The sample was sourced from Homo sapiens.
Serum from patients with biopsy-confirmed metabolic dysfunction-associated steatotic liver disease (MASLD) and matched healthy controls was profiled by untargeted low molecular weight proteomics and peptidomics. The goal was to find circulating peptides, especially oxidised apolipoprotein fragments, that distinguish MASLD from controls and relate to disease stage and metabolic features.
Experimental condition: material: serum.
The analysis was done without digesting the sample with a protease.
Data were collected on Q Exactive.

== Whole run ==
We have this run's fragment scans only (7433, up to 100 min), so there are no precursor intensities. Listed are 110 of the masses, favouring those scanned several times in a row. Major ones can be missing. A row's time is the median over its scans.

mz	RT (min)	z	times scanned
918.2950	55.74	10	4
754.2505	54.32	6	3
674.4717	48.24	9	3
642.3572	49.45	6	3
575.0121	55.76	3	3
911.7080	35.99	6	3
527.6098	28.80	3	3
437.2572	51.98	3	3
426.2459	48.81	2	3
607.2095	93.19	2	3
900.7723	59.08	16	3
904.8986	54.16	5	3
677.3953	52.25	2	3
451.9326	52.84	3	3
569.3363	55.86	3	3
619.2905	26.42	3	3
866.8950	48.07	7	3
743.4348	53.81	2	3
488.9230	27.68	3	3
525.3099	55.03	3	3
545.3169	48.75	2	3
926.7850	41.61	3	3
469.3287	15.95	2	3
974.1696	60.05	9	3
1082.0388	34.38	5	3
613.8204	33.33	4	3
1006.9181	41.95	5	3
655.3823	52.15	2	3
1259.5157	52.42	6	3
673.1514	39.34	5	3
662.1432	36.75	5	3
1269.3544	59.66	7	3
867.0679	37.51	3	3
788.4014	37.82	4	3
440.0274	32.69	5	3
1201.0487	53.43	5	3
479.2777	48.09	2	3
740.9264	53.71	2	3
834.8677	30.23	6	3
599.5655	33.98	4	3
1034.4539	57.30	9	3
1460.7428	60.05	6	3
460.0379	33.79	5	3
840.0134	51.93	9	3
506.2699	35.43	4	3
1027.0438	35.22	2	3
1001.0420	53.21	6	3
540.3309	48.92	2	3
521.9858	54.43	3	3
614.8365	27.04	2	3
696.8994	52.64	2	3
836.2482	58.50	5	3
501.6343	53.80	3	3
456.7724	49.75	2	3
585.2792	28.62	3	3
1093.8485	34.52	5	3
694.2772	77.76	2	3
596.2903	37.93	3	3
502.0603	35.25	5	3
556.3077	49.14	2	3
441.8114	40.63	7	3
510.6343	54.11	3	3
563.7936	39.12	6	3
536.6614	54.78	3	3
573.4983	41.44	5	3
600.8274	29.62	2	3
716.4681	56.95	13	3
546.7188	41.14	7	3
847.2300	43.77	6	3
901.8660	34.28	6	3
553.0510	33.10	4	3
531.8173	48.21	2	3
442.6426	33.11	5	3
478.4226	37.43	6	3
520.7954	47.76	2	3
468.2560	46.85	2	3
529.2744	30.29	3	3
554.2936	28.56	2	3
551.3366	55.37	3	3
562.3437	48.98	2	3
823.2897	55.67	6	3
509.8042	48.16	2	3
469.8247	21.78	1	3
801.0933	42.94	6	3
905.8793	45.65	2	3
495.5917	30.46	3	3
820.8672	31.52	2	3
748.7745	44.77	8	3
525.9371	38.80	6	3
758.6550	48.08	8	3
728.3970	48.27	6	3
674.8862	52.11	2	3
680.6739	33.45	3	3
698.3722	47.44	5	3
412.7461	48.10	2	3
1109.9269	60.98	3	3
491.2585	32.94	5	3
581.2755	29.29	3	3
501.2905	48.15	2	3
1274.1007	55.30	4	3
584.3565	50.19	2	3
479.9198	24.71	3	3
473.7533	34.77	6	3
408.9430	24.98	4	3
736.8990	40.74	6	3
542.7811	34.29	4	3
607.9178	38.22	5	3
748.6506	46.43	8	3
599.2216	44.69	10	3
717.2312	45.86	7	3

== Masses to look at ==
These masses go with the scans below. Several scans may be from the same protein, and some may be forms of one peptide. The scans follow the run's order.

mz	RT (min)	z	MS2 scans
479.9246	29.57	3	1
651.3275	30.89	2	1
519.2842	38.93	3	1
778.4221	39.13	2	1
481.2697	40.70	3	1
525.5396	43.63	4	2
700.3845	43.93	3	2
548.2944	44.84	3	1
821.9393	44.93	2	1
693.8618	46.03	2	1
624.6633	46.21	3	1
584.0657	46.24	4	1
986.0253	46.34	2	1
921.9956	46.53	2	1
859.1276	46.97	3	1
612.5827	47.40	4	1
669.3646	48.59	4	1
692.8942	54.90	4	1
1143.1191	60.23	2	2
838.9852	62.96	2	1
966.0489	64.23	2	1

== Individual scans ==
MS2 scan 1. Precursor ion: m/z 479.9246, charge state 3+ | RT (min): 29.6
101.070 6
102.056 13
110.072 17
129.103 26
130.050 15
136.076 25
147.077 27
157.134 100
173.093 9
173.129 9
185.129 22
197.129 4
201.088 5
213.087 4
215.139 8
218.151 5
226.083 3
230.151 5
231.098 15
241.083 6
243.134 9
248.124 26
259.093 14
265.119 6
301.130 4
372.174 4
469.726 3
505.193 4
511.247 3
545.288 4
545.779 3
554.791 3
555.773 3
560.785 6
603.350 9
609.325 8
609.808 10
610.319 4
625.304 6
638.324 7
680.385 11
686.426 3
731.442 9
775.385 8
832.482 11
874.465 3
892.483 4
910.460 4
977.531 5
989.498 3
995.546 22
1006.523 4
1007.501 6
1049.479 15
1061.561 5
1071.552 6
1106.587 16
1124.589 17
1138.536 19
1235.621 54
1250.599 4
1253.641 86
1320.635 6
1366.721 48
Shortlist:
1. ALEEYTKKLNTQ - confident
Peak annotations: Q immonium (101.070); E immonium (102.056); y1-NH3 (130.050); Y immonium (136.076); y1 (147.077); a2 (157.134); b2 (185.129); LE-CO internal (215.139); TK internal (230.151); y2-NH3 (231.098); EE-H2O internal (241.083); LE internal (243.134); y2 (248.124); EE internal (259.093); YT internal (265.119); LEE internal (372.174); y5 (603.350); y6 (731.442); y7 (832.482); y8-H2O (977.531); y8 (995.546); y9-H2O (1106.587); y9 (1124.589); y10-H2O (1235.621); y10 (1253.641); y11 (1366.721)

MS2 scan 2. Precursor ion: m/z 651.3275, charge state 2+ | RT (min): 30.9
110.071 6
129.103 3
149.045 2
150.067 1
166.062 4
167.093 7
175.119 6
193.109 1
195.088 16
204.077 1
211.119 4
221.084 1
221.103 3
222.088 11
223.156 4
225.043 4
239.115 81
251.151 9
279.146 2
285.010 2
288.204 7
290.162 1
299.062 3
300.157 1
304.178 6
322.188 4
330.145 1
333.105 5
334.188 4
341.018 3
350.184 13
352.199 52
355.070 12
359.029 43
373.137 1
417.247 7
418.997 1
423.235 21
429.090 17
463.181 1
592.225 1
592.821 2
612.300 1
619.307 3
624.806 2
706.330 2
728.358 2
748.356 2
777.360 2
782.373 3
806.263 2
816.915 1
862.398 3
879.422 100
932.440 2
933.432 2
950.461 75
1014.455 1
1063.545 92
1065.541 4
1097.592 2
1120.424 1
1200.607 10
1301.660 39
Shortlist:
1. THLAPYSDELR - probable
Peak annotations: H immonium (110.071); y1 (175.119); a2 (211.119); b2-H2O (221.103); HL-CO internal (223.156); b2 (239.115); HL internal (251.151); y2 (288.204); HLA internal (322.188); b3-H2O (334.188); b3 (352.199); y3 (417.247); b4 (423.235); PYSD internal (463.181); PYSDE internal (592.225); y5 (619.307); y6 (782.373); y7-NH3 (862.398); y7 (879.422); y8-NH3 (933.432); y8 (950.461); b9 (1014.455); y9 (1063.545); y10 (1200.607); prec (1301.660)

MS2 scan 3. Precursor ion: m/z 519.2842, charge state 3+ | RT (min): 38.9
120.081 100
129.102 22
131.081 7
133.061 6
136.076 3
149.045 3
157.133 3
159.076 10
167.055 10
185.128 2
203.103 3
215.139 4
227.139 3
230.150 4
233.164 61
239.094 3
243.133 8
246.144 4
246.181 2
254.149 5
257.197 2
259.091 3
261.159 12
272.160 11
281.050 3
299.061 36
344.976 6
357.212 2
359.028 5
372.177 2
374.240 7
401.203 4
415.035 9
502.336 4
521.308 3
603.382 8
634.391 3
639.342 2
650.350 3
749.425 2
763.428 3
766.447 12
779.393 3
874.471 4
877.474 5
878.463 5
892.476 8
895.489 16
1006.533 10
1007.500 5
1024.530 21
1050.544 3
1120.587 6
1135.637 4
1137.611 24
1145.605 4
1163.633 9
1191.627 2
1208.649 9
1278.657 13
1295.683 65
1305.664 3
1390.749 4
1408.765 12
Shortlist:
1. FLSALEEYTKKLN - confident
Peak annotations: F immonium (120.081); SA-CO internal (131.081); y1 (133.061); Y immonium (136.076); AL-CO internal (157.133); SA internal (159.076); AL internal (185.128); LE-CO internal (215.139); TK internal (230.150); a2 (233.164); LE internal (243.133); y2 (246.144); LSA-H2O internal (254.149); KK internal (257.197); EE internal (259.091); b2 (261.159); LSA internal (272.160); y3-NH3 (357.212); LEE internal (372.177); y3 (374.240); SALE internal (401.203); y4 (502.336); YTKK internal (521.308); y5 (603.382); y11-H2O^2 (639.342); y6-NH3 (749.425); y6 (766.447); y7-H2O (877.474); y7-NH3 (878.463); y7 (895.489); y8-NH3 (1007.500); y8 (1024.530); y9-NH3 (1120.587); y9 (1137.611); y10-NH3 (1191.627); y10 (1208.649); y11-NH3 (1278.657); y11 (1295.683); y12-H2O (1390.749); y12 (1408.765)

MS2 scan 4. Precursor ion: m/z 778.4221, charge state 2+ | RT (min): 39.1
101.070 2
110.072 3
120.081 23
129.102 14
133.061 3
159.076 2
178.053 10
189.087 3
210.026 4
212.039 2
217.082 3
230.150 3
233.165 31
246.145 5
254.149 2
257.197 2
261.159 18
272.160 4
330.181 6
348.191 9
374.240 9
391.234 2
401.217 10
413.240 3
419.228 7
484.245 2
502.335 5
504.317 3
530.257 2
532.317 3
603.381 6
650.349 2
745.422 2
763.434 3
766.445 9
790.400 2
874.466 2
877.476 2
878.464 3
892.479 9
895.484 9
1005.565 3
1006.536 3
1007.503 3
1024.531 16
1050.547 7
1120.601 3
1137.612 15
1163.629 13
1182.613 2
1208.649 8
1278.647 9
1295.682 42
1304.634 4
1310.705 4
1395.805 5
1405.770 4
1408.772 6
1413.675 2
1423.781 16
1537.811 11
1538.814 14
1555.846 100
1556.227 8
Same neutral mass as scan 3, in a different charge state and at about the same time. Recurring here: that scan's y5, y6, y7, y8, y9, y10, y11 and y12.
Shortlist:
1. FLSALEEYTKKLN - confident
Peak annotations: F immonium (120.081); y1 (133.061); SA internal (159.076); TK internal (230.150); a2 (233.165); y2 (246.145); LSA-H2O internal (254.149); KK internal (257.197); b2 (261.159); LSA internal (272.160); b3-H2O (330.181); b3 (348.191); y3 (374.240); a4 (391.234); b4-H2O (401.217); b4 (419.228); y4 (502.335); a5 (504.317); b5 (532.317); y5 (603.381); y6 (766.445); b7 (790.400); y7-H2O (877.476); y7-NH3 (878.464); y7 (895.484); y8-NH3 (1007.503); y8 (1024.531); y9 (1137.612); b10 (1182.613); y10 (1208.649); y11-NH3 (1278.647); y11 (1295.682); b11 (1310.705); b12-H2O (1405.770); y12 (1408.772); b12 (1423.781)

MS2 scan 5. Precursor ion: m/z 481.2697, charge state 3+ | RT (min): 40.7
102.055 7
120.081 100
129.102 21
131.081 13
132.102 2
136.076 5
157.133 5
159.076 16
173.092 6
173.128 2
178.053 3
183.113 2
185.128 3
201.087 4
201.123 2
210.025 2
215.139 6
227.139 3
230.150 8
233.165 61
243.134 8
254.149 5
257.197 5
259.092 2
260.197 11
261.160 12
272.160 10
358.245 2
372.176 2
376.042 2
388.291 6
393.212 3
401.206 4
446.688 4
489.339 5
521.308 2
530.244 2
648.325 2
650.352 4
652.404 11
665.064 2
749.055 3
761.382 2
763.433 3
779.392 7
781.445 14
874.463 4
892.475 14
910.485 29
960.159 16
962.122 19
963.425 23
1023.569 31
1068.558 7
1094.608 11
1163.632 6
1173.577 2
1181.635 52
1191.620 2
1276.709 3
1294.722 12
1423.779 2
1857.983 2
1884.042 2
Compared with scan 4, this peptide measures about 114.04 Da lighter. Shared peaks include scan 4's b2. Moved by the same mass: scan 4's y2 to 132.102 (y1 here), y3 to 260.197 (y2 here), y4 to 388.291 (y3 here), y5 to 489.339 (y4 here), y6 to 652.404 (y5 here).
Shortlist:
1. FLSALEEYTKKL - confident
Peak annotations: E immonium (102.055); F immonium (120.081); SA-CO internal (131.081); y1 (132.102); Y immonium (136.076); AL-CO internal (157.133); SA internal (159.076); LS-CO internal (173.128); LS-H2O internal (183.113); AL internal (185.128); LS internal (201.123); LE-CO internal (215.139); TK internal (230.150); a2 (233.165); LE internal (243.134); LSA-H2O internal (254.149); KK internal (257.197); EE internal (259.092); y2 (260.197); b2 (261.160); LSA internal (272.160); TKK internal (358.245); LEE internal (372.176); y3 (388.291); YTK internal (393.212); SALE internal (401.206); y4 (489.339); YTKK internal (521.308); y5 (652.404); y6-H2O (763.433); y6 (781.445); y7-H2O (892.475); y7 (910.485); y8 (1023.569); y9 (1094.608); y10-H2O (1163.632); y10 (1181.635); y11-H2O (1276.709); y11 (1294.722)

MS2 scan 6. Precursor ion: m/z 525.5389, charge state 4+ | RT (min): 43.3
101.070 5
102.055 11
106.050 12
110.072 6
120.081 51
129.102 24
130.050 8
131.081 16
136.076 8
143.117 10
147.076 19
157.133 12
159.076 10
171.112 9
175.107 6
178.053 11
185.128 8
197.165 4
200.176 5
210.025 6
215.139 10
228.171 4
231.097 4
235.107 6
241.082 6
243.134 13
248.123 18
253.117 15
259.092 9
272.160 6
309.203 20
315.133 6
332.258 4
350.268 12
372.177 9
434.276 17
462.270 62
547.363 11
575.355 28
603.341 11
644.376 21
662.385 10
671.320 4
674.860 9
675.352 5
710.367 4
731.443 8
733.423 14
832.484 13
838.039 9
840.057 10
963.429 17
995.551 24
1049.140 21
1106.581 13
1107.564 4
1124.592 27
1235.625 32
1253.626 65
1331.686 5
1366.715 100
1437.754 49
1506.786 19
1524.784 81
Compared with scan 1, the neutral mass is about 661.37 Da heavier. The peaks in common include scan 1's y2, y5, y6, y7, y8, y9, y10 and y11.
Shortlist:
1. KVSFLSALEEYTKKLNTQ - confident
Peak annotations: Q immonium (101.070); E immonium (102.055); F immonium (120.081); y1-NH3 (130.050); SA-CO internal (131.081); Y immonium (136.076); y1 (147.076); AL-CO internal (157.133); SA internal (159.076); AL internal (185.128); a2 (200.176); LE-CO internal (215.139); b2 (228.171); y2-NH3 (231.097); SF internal (235.107); EE-H2O internal (241.082); LE internal (243.134); y2 (248.123); EE internal (259.092); LSA internal (272.160); LEE internal (372.177); a4 (434.276); b4 (462.270); a5 (547.363); b5 (575.355); y5 (603.341); b6-H2O (644.376); b6 (662.385); y11-H2O^2 (674.860); y11-NH3^2 (675.352); y12-H2O^2 (710.367); y6 (731.443); b7 (733.423); y7 (832.484); y8 (995.551); y9-H2O (1106.581); y9-NH3 (1107.564); y9 (1124.592); y10-H2O (1235.625); y10 (1253.626); y11 (1366.715); y12 (1437.754); y13-H2O (1506.786); y13 (1524.784)

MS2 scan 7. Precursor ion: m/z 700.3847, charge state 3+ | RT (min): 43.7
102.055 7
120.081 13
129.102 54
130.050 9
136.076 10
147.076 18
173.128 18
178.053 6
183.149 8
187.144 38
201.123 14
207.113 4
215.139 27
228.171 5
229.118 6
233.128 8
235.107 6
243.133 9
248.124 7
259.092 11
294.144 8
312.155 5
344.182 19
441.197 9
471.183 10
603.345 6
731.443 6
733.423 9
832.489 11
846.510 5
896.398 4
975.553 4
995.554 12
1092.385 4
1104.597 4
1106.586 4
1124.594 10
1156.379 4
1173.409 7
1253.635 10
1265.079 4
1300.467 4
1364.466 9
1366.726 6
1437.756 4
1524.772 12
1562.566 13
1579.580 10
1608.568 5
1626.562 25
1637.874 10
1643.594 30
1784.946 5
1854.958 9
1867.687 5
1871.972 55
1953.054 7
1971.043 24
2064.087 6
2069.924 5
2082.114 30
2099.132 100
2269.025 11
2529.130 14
The same neutral mass as scan 6, in a different charge state and at about the same time. Shared peaks include scan 6's y5, y6, y7, y8, y9, y10, y11 and y12.
Shortlist:
1. KVSFLSALEEYTKKLNTQ - confident
Peak annotations: E immonium (102.055); F immonium (120.081); y1-NH3 (130.050); Y immonium (136.076); y1 (147.076); b2 (228.171); y2 (248.124); y5 (603.345); y6 (731.443); b7 (733.423); y7 (832.489); b8 (846.510); b9 (975.553); y8 (995.554); b10 (1104.597); y9-H2O (1106.586); y9 (1124.594); y10 (1253.635); y11 (1366.726); y12 (1437.756); y14 (1637.874); y15 (1784.946); y16-NH3 (1854.958); y16 (1871.972); b17 (1953.054); y17 (1971.043); prec (2099.132)

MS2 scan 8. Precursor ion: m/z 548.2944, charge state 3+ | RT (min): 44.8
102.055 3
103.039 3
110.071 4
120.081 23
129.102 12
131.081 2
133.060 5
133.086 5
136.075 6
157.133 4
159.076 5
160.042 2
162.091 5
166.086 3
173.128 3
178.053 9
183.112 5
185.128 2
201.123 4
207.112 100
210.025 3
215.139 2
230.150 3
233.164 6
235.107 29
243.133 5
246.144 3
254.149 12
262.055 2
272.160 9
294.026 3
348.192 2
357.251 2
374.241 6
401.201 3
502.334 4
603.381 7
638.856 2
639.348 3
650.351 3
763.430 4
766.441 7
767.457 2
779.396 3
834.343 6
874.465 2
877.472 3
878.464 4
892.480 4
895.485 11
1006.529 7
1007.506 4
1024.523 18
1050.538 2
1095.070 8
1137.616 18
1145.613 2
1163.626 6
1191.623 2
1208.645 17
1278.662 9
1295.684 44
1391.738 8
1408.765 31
Relative to scan 3, this peptide measures about 87.03 Da heavier. Recurring here: that scan's y5, y6, y7, y8, y9, y10, y11 and y12. Shifted by that mass: that scan's b2 to 348.192 (b3 here).
Shortlist:
1. SFLSALEEYTKKLN - confident
Peak annotations: E immonium (102.055); F immonium (120.081); SA-CO internal (131.081); y1 (133.060); Y immonium (136.075); AL-CO internal (157.133); SA internal (159.076); LS-CO internal (173.128); LS-H2O internal (183.112); AL internal (185.128); LS internal (201.123); a2 (207.112); LE-CO internal (215.139); TK internal (230.150); b2 (235.107); LE internal (243.133); y2 (246.144); LSA-H2O internal (254.149); LSA internal (272.160); b3 (348.192); y3 (374.241); SALE internal (401.201); y4 (502.334); y5 (603.381); y11-H2O^2 (639.348); y6 (766.441); y7-H2O (877.472); y7-NH3 (878.464); y7 (895.485); y8-H2O (1006.529); y8-NH3 (1007.506); y8 (1024.523); y9 (1137.616); y10-NH3 (1191.623); y10 (1208.645); y11-NH3 (1278.662); y11 (1295.684); y12-NH3 (1391.738); y12 (1408.765)

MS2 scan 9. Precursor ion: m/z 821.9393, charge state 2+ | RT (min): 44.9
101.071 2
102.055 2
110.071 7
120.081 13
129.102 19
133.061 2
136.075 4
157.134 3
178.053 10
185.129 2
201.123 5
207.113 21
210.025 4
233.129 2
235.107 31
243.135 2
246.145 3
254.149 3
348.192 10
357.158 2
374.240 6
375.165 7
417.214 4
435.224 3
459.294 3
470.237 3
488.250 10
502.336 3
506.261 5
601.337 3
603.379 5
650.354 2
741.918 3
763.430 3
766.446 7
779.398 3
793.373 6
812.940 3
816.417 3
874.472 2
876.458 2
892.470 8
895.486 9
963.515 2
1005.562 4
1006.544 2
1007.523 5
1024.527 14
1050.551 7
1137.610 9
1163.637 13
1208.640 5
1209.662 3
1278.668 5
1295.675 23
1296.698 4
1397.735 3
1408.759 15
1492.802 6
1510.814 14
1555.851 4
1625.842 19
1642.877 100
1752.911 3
The same neutral mass as scan 8, in a different charge state and at about the same time. The peaks in common include scan 8's y5, y6, y7, y8, y9, y10, y11 and y12.
Shortlist:
1. SFLSALEEYTKKLN - confident
Peak annotations: E immonium (102.055); F immonium (120.081); y1 (133.061); Y immonium (136.075); AL-CO internal (157.134); AL internal (185.129); LS internal (201.123); a2 (207.113); b2 (235.107); LE internal (243.135); y2 (246.145); b3 (348.192); y3 (374.240); b4-H2O (417.214); b4 (435.224); b5-H2O (488.250); y4 (502.336); b5 (506.261); b6-H2O (601.337); y5 (603.379); y6 (766.446); prec-H2O^2 (812.940); y7 (895.486); y8 (1024.527); y9 (1137.610); y10 (1208.640); y11-NH3 (1278.668); y11 (1295.675); b12 (1397.735); y12 (1408.759); b13-H2O (1492.802); b13 (1510.814); y13 (1555.851); prec (1642.877)

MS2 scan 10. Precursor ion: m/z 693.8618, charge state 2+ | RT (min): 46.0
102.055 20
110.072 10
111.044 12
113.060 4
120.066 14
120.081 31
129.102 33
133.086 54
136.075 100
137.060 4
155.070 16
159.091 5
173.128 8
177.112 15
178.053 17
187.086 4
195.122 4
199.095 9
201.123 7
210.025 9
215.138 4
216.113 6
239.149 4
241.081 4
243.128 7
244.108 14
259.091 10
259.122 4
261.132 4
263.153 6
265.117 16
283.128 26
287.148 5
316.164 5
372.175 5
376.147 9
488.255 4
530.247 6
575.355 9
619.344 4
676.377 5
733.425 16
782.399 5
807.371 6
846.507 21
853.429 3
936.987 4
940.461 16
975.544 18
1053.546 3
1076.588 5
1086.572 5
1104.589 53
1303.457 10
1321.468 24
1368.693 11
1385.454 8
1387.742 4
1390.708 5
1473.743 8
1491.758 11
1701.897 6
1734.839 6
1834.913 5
Compared with scan 6, the neutral mass is about 712.42 Da lighter. Shared peaks include that scan's b5 and b7. Moved by the same mass: that scan's y7 to 120.066 (y1 here), y8 to 283.128 (y2 here).
Shortlist:
1. KVSFLSALEEYT - confident
Peak annotations: y1-H2O (102.055); y1 (120.066); F immonium (120.081); Y immonium (136.075); LS-CO internal (173.128); LS internal (201.123); EE-H2O internal (241.081); EE internal (259.091); y2-H2O (265.117); y2 (283.128); LEE internal (372.175); b5 (575.355); b7 (733.425); b8 (846.507); b9 (975.544); b10-H2O (1086.572); b10 (1104.589)

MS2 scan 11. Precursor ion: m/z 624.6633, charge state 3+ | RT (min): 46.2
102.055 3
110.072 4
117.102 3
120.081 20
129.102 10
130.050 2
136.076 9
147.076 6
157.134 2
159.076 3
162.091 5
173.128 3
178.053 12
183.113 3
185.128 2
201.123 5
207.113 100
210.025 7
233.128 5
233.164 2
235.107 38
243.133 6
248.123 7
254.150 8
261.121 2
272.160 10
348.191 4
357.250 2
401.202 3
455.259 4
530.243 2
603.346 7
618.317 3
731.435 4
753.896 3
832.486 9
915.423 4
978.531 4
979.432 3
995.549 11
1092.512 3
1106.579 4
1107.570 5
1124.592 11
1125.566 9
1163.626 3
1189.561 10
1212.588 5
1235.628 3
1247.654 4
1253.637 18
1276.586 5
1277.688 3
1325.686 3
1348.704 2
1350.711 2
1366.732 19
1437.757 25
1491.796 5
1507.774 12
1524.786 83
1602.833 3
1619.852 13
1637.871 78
Compared with scan 6, the neutral mass is about 227.16 Da lighter. Recurring here: scan 6's y5, y6, y7, y8, y9, y10, y12 and y13. Moved by the same mass: scan 6's b4 to 235.107 (b2 here), b5 to 348.191 (b3 here).
Shortlist:
1. SFLSALEEYTKKLNTQ - confident
Peak annotations: E immonium (102.055); F immonium (120.081); y1-NH3 (130.050); Y immonium (136.076); y1 (147.076); AL-CO internal (157.134); SA internal (159.076); LS-CO internal (173.128); LS-H2O internal (183.113); AL internal (185.128); LS internal (201.123); a2 (207.113); b2 (235.107); LE internal (243.133); y2 (248.123); LSA-H2O internal (254.150); LSA internal (272.160); b3 (348.191); SALE internal (401.202); y5 (603.346); y10-H2O^2 (618.317); y6 (731.435); y13-H2O^2 (753.896); y7 (832.486); y8-NH3 (978.531); y8 (995.549); y9-H2O (1106.579); y9-NH3 (1107.570); y9 (1124.592); y10-H2O (1235.628); y10 (1253.637); y11-H2O (1348.704); y12 (1437.757); y13 (1524.786); y14-H2O (1619.852); y14 (1637.871)

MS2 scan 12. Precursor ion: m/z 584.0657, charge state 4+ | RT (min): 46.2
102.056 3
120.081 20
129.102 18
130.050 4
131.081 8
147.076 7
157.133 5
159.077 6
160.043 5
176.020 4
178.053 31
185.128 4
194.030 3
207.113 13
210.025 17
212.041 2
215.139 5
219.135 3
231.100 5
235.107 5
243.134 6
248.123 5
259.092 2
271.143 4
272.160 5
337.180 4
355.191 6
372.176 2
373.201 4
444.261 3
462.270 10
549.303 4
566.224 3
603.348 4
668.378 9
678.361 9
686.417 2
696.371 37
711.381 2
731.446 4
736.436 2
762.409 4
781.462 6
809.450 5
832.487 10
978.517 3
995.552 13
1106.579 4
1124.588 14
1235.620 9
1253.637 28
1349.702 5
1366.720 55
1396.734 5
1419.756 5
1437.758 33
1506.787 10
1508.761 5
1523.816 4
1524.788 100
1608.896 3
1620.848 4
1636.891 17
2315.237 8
Against scan 7, this peptide measures about 234.10 Da heavier. The peaks in common include that scan's y5, y6, y7, y8, y9, y10, y11 and y12. Moved by the same mass: scan 7's b2 to 462.270 (b4 here).
Shortlist:
1. SFKVSFLSALEEYTKKLNTQ - confident
Peak annotations: E immonium (102.056); F immonium (120.081); y1-NH3 (130.050); SA-CO internal (131.081); y1 (147.076); AL-CO internal (157.133); SA internal (159.077); AL internal (185.128); a2 (207.113); LE-CO internal (215.139); y2-NH3 (231.100); b2 (235.107); LE internal (243.134); y2 (248.123); EE internal (259.092); LSA internal (272.160); LEE internal (372.176); b4-H2O (444.261); b4 (462.270); b5 (549.303); y5 (603.348); a6 (668.378); b6-H2O (678.361); b6 (696.371); y6 (731.446); a7 (781.462); b7 (809.450); y7 (832.487); y8-NH3 (978.517); y8 (995.552); y9-H2O (1106.579); y9 (1124.588); y10-H2O (1235.620); y10 (1253.637); y11-NH3 (1349.702); y11 (1366.720); y12-H2O (1419.756); y12 (1437.758); y13-H2O (1506.787); y13 (1524.788); y14-NH3 (1620.848)

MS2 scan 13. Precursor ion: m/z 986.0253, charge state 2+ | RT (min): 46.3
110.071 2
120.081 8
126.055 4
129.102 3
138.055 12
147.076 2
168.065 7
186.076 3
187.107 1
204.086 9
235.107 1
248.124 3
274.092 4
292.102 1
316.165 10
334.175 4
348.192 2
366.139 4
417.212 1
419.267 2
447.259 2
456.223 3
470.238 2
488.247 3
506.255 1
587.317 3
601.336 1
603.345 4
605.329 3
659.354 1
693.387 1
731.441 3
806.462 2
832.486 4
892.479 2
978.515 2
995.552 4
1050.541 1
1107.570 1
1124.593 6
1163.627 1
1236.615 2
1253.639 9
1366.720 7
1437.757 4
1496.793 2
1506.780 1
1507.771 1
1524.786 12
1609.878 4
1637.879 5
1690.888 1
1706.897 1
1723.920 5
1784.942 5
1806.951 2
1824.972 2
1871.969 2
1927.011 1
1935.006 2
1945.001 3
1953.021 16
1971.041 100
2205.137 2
Against scan 11, the neutral mass is about 99.07 Da heavier. Recurring here: scan 11's y6, y7, y8, y9, y10, y12, y13 and y14. Moved by the same mass: scan 11's b2 to 334.175 (b3 here), b3 to 447.259 (b4 here).
Shortlist:
1. VSFLSALEEYTKKLNTQ - confident
Peak annotations: F immonium (120.081); y1 (147.076); b2 (187.107); y2 (248.124); b3-H2O (316.165); b3 (334.175); SFL internal (348.192); a4 (419.267); b4 (447.259); b6-H2O (587.317); y5 (603.345); b6 (605.329); y6 (731.441); y7 (832.486); y8-NH3 (978.515); y8 (995.552); y9-NH3 (1107.570); y9 (1124.593); y10-NH3 (1236.615); y10 (1253.639); y11 (1366.720); y12 (1437.757); b13 (1496.793); y13-H2O (1506.780); y13-NH3 (1507.771); y13 (1524.786); b14 (1609.878); y14 (1637.879); b15-NH3 (1706.897); b15 (1723.920); y15 (1784.942); b16-H2O (1806.951); b16 (1824.972); y16 (1871.969); prec (1971.041)

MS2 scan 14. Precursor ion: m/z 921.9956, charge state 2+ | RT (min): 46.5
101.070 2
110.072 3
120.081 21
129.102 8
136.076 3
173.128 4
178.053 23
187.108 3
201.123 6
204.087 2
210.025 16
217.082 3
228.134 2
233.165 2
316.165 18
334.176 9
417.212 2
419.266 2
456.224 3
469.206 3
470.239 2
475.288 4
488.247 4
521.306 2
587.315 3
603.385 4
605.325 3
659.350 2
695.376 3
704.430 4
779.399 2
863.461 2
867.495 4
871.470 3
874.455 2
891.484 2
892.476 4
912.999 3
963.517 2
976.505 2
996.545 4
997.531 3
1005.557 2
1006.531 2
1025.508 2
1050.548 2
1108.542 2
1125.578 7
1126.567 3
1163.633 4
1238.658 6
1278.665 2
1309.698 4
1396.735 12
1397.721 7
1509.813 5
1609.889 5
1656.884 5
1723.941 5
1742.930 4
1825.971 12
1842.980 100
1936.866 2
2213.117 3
Relative to scan 13, this peptide measures about 128.06 Da lighter. Shared peaks include that scan's b2, b3, b6, b14 and b15. Moved by the same mass: scan 13's y5 to 475.288 (y4 here), y6 to 603.385 (y5 here), y7 to 704.430 (y6 here), y8 to 867.495 (y7 here), y9 to 996.545 (y8 here).
Shortlist:
1. VSFLSALEEYTKKLNT - confident
Peak annotations: F immonium (120.081); Y immonium (136.076); b2 (187.108); y2-NH3 (217.082); b3-H2O (316.165); b3 (334.176); y4 (475.288); YTKK internal (521.306); b6-H2O (587.315); y5 (603.385); b6 (605.325); y6 (704.430); y15-H2O^2 (863.461); y7 (867.495); prec-H2O^2 (912.999); b9 (976.505); y8 (996.545); y9-NH3 (1108.542); y9 (1125.578); y10 (1238.658); y11 (1309.698); y12 (1396.735); y13 (1509.813); b14 (1609.889); y14 (1656.884); b15 (1723.941); prec (1842.980)

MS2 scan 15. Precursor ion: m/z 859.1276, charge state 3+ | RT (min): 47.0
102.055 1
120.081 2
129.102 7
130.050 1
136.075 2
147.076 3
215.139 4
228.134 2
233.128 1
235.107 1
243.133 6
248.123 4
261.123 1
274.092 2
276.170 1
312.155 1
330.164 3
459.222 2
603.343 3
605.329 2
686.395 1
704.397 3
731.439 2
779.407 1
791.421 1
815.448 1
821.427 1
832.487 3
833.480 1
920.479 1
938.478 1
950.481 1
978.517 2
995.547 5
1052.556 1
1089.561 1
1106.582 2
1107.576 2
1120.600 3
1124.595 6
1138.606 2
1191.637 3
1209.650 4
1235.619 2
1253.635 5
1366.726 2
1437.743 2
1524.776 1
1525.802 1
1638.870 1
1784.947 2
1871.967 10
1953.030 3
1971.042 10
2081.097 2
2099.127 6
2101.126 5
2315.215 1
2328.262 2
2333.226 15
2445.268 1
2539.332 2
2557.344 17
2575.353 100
Relative to scan 12, this peptide measures about 242.13 Da heavier. The peaks in common include scan 12's y6, y7, y8, y9, y10, y11, y12 and y13. Shifted by that mass: that scan's b4 to 704.397 (b6 here), b5 to 791.421 (b7 here).
Shortlist:
1. LESFKVSFLSALEEYTKKLNTQ - confident
Peak annotations: E immonium (102.055); F immonium (120.081); y1-NH3 (130.050); Y immonium (136.075); y1 (147.076); a2 (215.139); LN internal (228.134); SF internal (235.107); b2 (243.133); y2 (248.123); FK internal (276.170); b3-H2O (312.155); b3 (330.164); b4-H2O (459.222); y5 (603.343); b5 (605.329); b6 (704.397); y6 (731.439); b7 (791.421); y21^3 (821.427); y7 (832.487); b8-H2O (920.479); y8-NH3 (978.517); y8 (995.547); y9-H2O (1106.582); y9-NH3 (1107.576); b10-H2O (1120.600); y9 (1124.595); b10 (1138.606); b11-H2O (1191.637); b11 (1209.650); y10-H2O (1235.619); y10 (1253.635); y11 (1366.726); y12 (1437.743); y13 (1524.776); y15 (1784.947); y16 (1871.967); y17-H2O (1953.030); y17 (1971.042); y18-H2O (2081.097); y18 (2099.127); b18 (2101.126); y20-H2O (2315.215); b20 (2328.262); y20 (2333.226); y21-NH3 (2445.268); prec (2575.353)

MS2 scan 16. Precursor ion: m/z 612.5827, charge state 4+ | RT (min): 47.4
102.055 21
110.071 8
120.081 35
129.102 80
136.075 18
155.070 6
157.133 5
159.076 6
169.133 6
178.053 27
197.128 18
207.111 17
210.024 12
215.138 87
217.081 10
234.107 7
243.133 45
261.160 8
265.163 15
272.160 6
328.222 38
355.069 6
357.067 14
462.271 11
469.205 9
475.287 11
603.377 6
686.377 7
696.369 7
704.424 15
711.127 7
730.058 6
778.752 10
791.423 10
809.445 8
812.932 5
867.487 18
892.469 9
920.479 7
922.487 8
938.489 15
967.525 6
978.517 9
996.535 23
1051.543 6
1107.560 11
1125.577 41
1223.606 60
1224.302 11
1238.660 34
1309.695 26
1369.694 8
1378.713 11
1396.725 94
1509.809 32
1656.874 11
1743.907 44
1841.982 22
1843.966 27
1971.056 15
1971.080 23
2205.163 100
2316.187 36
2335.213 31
Compared with scan 15, the neutral mass is about 128.06 Da lighter. Shared peaks include that scan's b2 and b7. Moved by the same mass: that scan's y5 to 475.287 (y4 here), y6 to 603.377 (y5 here), y7 to 704.424 (y6 here), y8 to 867.487 (y7 here), y9 to 996.535 (y8 here).
Shortlist:
1. LESFKVSFLSALEEYTKKLNT - confident
Peak annotations: y1-H2O (102.055); F immonium (120.081); Y immonium (136.075); SA internal (159.076); a2 (215.138); y2-NH3 (217.081); y2 (234.107); b2 (243.133); FL internal (261.160); LSA internal (272.160); SFKV internal (462.271); y4 (475.287); y5 (603.377); b6-H2O (686.377); y6 (704.424); y20^3 (778.752); b7 (791.423); y7 (867.487); b8-H2O (920.479); b8 (938.489); y8-H2O (978.517); y8 (996.535); y9-H2O (1107.560); y9 (1125.577); y10 (1238.660); y11 (1309.695); y12-H2O (1378.713); y12 (1396.725); y13 (1509.809); y14 (1656.874); b15 (1743.907); y17 (1971.080); y19 (2205.163); y20-H2O (2316.187)

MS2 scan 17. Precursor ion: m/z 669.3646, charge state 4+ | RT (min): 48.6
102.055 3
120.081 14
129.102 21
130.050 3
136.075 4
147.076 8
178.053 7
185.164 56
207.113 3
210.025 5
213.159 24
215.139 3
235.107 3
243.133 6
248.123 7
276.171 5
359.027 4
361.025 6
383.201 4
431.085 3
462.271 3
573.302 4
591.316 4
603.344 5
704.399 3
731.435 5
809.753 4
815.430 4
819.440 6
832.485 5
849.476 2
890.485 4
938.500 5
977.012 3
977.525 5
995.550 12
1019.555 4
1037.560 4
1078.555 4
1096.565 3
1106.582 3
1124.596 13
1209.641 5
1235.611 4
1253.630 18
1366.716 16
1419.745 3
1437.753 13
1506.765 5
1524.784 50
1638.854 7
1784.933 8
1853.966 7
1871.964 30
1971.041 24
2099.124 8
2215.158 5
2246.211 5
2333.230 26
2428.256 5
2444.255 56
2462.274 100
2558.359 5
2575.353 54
Relative to scan 15, this peptide measures about 99.07 Da heavier. Recurring here: scan 15's y11, y12, y13, y15, y16, y17, y18 and y20. Moved by the same mass: that scan's b5 to 704.399 (b6 here), b7 to 890.485 (b8 here).
Shortlist:
1. VLESFKVSFLSALEEYTKKLNTQ - confident
Peak annotations: E immonium (102.055); F immonium (120.081); y1-NH3 (130.050); Y immonium (136.075); y1 (147.076); a2 (185.164); SF-CO internal (207.113); b2 (213.159); LE-CO internal (215.139); SF internal (235.107); LE internal (243.133); y2 (248.123); FK internal (276.171); SFKV internal (462.271); y5 (603.344); b6 (704.399); y6 (731.435); y14^2 (819.440); y7 (832.485); b8 (890.485); y17-H2O^2 (977.012); y8 (995.550); b9-H2O (1019.555); b9 (1037.560); y9-H2O (1106.582); y9 (1124.596); y10-H2O (1235.611); y10 (1253.630); y11 (1366.716); y12-H2O (1419.745); y12 (1437.753); y13-H2O (1506.765); y13 (1524.784); y15 (1784.933); y16-H2O (1853.966); y16 (1871.964); y17 (1971.041); y18 (2099.124); y19 (2246.211); y20 (2333.230); y21-H2O (2444.255); y21 (2462.274); y22 (2575.353)

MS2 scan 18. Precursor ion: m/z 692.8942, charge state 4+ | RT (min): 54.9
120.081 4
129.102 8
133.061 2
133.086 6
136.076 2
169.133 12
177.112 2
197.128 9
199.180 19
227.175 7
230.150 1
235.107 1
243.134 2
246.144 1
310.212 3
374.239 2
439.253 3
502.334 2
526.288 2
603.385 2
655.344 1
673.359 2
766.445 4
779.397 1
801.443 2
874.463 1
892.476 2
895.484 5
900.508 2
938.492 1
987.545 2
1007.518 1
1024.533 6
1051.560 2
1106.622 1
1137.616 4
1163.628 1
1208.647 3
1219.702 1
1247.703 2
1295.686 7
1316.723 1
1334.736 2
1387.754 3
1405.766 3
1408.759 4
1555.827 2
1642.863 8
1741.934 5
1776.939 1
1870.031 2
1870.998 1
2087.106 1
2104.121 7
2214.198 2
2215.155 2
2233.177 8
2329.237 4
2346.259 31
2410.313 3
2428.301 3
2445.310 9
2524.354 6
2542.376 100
Compared with scan 9, the neutral mass is about 1125.68 Da heavier. Recurring here: scan 9's y6, y7, y8, y9, y10, y11, y12 and y13.
Shortlist:
1. LLPVLESFKVSFLSALEEYTKKLN - confident
Peak annotations: F immonium (120.081); y1 (133.061); Y immonium (136.076); PV-CO internal (169.133); PV internal (197.128); a2 (199.180); b2 (227.175); TK internal (230.150); SF internal (235.107); LE internal (243.134); y2 (246.144); LPV internal (310.212); y3 (374.239); PVLE internal (439.253); y4 (502.334); PVLES internal (526.288); y5 (603.385); PVLESF internal (673.359); y6 (766.445); y7 (895.484); y8 (1024.533); y9 (1137.616); y10 (1208.647); y11 (1295.686); y12 (1408.759); y13 (1555.827); y14 (1642.863); y15 (1741.934); y16 (1870.031); y18-NH3 (2087.106); y18 (2104.121); y19-H2O (2215.155); y19 (2233.177); y20-NH3 (2329.237); y20 (2346.259); y21-NH3 (2428.301); y21 (2445.310); y22-H2O (2524.354); y22 (2542.376)

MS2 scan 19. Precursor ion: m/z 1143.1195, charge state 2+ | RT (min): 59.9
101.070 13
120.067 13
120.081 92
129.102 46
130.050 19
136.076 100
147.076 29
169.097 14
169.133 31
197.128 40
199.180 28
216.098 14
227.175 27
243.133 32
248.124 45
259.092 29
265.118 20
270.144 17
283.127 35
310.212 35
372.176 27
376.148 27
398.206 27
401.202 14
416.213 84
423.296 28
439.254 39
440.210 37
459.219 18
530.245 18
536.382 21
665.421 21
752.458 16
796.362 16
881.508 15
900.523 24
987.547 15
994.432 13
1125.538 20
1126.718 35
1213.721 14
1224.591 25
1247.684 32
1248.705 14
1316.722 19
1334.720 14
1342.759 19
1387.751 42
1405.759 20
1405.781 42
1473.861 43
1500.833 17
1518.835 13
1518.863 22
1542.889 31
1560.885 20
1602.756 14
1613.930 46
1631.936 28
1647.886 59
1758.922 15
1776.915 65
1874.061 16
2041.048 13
Against scan 10, this peptide measures about 898.52 Da heavier. Shared peaks include scan 10's y1 and y2. Shifted by that mass: that scan's b5 to 1473.861 (b13 here), b7 to 1631.936 (b15 here), b9 to 1874.061 (b17 here).
Shortlist:
1. LLPVLESFKVSFLSALEEYT - confident
Peak annotations: y1 (120.067); F immonium (120.081); Y immonium (136.076); a2 (199.180); b2 (227.175); y2-H2O (265.118); y2 (283.127); LPV internal (310.212); LEE internal (372.176); SALE internal (401.202); b4 (423.296); PVLE internal (439.254); b5 (536.382); b6 (665.421); b7 (752.458); b8-H2O (881.508); b11 (1213.721); b12-H2O (1342.759); b13 (1473.861); b14-H2O (1542.889); b14 (1560.885); b15-H2O (1613.930); b15 (1631.936); b17 (1874.061); y18-H2O (2041.048)

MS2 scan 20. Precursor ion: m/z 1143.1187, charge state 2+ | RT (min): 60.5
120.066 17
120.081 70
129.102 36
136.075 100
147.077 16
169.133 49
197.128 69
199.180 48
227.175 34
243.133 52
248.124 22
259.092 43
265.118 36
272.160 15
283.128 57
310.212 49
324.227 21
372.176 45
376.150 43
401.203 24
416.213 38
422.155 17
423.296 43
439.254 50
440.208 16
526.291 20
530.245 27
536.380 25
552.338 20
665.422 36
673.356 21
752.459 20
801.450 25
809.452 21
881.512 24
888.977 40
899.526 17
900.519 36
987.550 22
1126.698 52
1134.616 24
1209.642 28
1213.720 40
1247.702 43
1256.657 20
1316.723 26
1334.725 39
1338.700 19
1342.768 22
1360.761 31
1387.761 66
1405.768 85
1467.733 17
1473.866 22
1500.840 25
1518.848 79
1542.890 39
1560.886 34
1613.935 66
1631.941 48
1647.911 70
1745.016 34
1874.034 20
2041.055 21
Same precursor as scan 19. The peaks in common include that scan's b7, b11, b13, b14, b15, b17, y1 and y2.
Shortlist:
1. LLPVLESFKVSFLSALEEYT - confident
Peak annotations: y1 (120.066); F immonium (120.081); Y immonium (136.075); PV-CO internal (169.133); PV internal (197.128); a2 (199.180); b2 (227.175); LE internal (243.133); EE internal (259.092); y2-H2O (265.118); LSA internal (272.160); y2 (283.128); LPV internal (310.212); b3 (324.227); LEE internal (372.176); SALE internal (401.203); EEY internal (422.155); b4 (423.296); PVLE internal (439.254); b5 (536.380); b6 (665.422); PVLESF internal (673.356); b7 (752.459); b8-H2O (881.512); b8 (899.526); b10 (1126.698); prec-NH3^2 (1134.616); b11 (1213.720); b12-H2O (1342.768); b13 (1473.866); b14-H2O (1542.890); b14 (1560.886); b15-H2O (1613.935); b15 (1631.941); b16 (1745.016); b17 (1874.034); y18-H2O (2041.055)

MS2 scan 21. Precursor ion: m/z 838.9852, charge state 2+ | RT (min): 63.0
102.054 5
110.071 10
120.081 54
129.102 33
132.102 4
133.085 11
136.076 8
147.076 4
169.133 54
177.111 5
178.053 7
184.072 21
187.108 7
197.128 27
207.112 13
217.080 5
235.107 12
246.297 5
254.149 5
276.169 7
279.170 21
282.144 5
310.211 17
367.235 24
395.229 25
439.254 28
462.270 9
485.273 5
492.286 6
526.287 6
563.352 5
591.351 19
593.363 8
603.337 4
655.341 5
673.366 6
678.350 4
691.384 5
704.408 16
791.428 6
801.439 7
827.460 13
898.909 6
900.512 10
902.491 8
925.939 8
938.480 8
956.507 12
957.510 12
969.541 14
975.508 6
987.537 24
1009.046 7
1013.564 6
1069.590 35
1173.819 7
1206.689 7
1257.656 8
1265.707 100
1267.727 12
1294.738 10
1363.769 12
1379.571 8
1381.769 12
Shortlist:
1. QGLLPVLESFKVSFL - confident
Peak annotations: E immonium (102.054); F immonium (120.081); y1 (132.102); y2 (279.170); b3-NH3 (282.144); LPV internal (310.211); b4-NH3 (395.229); PVLE internal (439.254); SFKV internal (462.270); b5-NH3 (492.286); PVLES internal (526.287); b6-NH3 (591.351); y5 (593.363); b13-NH3^2 (691.384); y7 (827.460); y8 (956.507); y8+i (957.510); y9 (1069.590); y11 (1265.707); b12-NH3 (1294.738); b13-NH3 (1381.769)

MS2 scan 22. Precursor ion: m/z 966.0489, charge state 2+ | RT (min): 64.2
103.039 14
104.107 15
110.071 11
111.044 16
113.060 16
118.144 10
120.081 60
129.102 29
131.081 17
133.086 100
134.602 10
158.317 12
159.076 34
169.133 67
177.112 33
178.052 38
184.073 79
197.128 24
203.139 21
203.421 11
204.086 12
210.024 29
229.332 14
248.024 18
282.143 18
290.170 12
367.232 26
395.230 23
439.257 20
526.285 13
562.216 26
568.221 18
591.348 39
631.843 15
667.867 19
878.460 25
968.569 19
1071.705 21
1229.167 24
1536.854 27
Shortlist:
1. (pyro)-QGLLPVLESFKVSFLSAL - probable
Peak annotations: F immonium (120.081); y2 (203.139); b3 (282.143); y3 (290.170); a4 (367.232); b4 (395.230); b6 (591.348); y14 (1536.854)

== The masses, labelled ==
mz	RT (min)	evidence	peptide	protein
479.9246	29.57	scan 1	ALEEYTKKLNTQ	APOA1
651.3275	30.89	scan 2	THLAPYSDELR	APOA1
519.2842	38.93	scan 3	FLSALEEYTKKLN	APOA1
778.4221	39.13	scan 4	FLSALEEYTKKLN	APOA1
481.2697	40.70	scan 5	FLSALEEYTKKL	APOA1
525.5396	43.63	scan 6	KVSFLSALEEYTKKLNTQ	APOA1
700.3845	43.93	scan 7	KVSFLSALEEYTKKLNTQ	APOA1
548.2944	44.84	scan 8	SFLSALEEYTKKLN	APOA1
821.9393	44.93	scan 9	SFLSALEEYTKKLN	APOA1
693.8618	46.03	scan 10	KVSFLSALEEYT	APOA1
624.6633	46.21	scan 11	SFLSALEEYTKKLNTQ	APOA1
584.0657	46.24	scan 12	SFKVSFLSALEEYTKKLNTQ	APOA1
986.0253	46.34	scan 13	VSFLSALEEYTKKLNTQ	APOA1
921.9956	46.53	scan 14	VSFLSALEEYTKKLNT	APOA1
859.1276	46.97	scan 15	LESFKVSFLSALEEYTKKLNTQ	APOA1
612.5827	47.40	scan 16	LESFKVSFLSALEEYTKKLNT	APOA1
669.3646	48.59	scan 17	VLESFKVSFLSALEEYTKKLNTQ	APOA1
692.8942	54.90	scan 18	LLPVLESFKVSFLSALEEYTKKLN	APOA1
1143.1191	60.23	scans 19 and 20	LLPVLESFKVSFLSALEEYT	APOA1
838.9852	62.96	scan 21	QGLLPVLESFKVSFL	APOA1
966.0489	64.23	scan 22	(pyro)-QGLLPVLESFKVSFLSAL	APOA1

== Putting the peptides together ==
- Scans 1, 2, 3, 4, 5, 6, 7, 8, 9, 10, 11, 12, 13, 14, 15, 16, 17, 18, 19, 20, 21 and 22: 18 peptides of Apolipoprotein A-I (APOA1, P02647). These scans cover residues 185-195 and 240-267 of its 267 residues.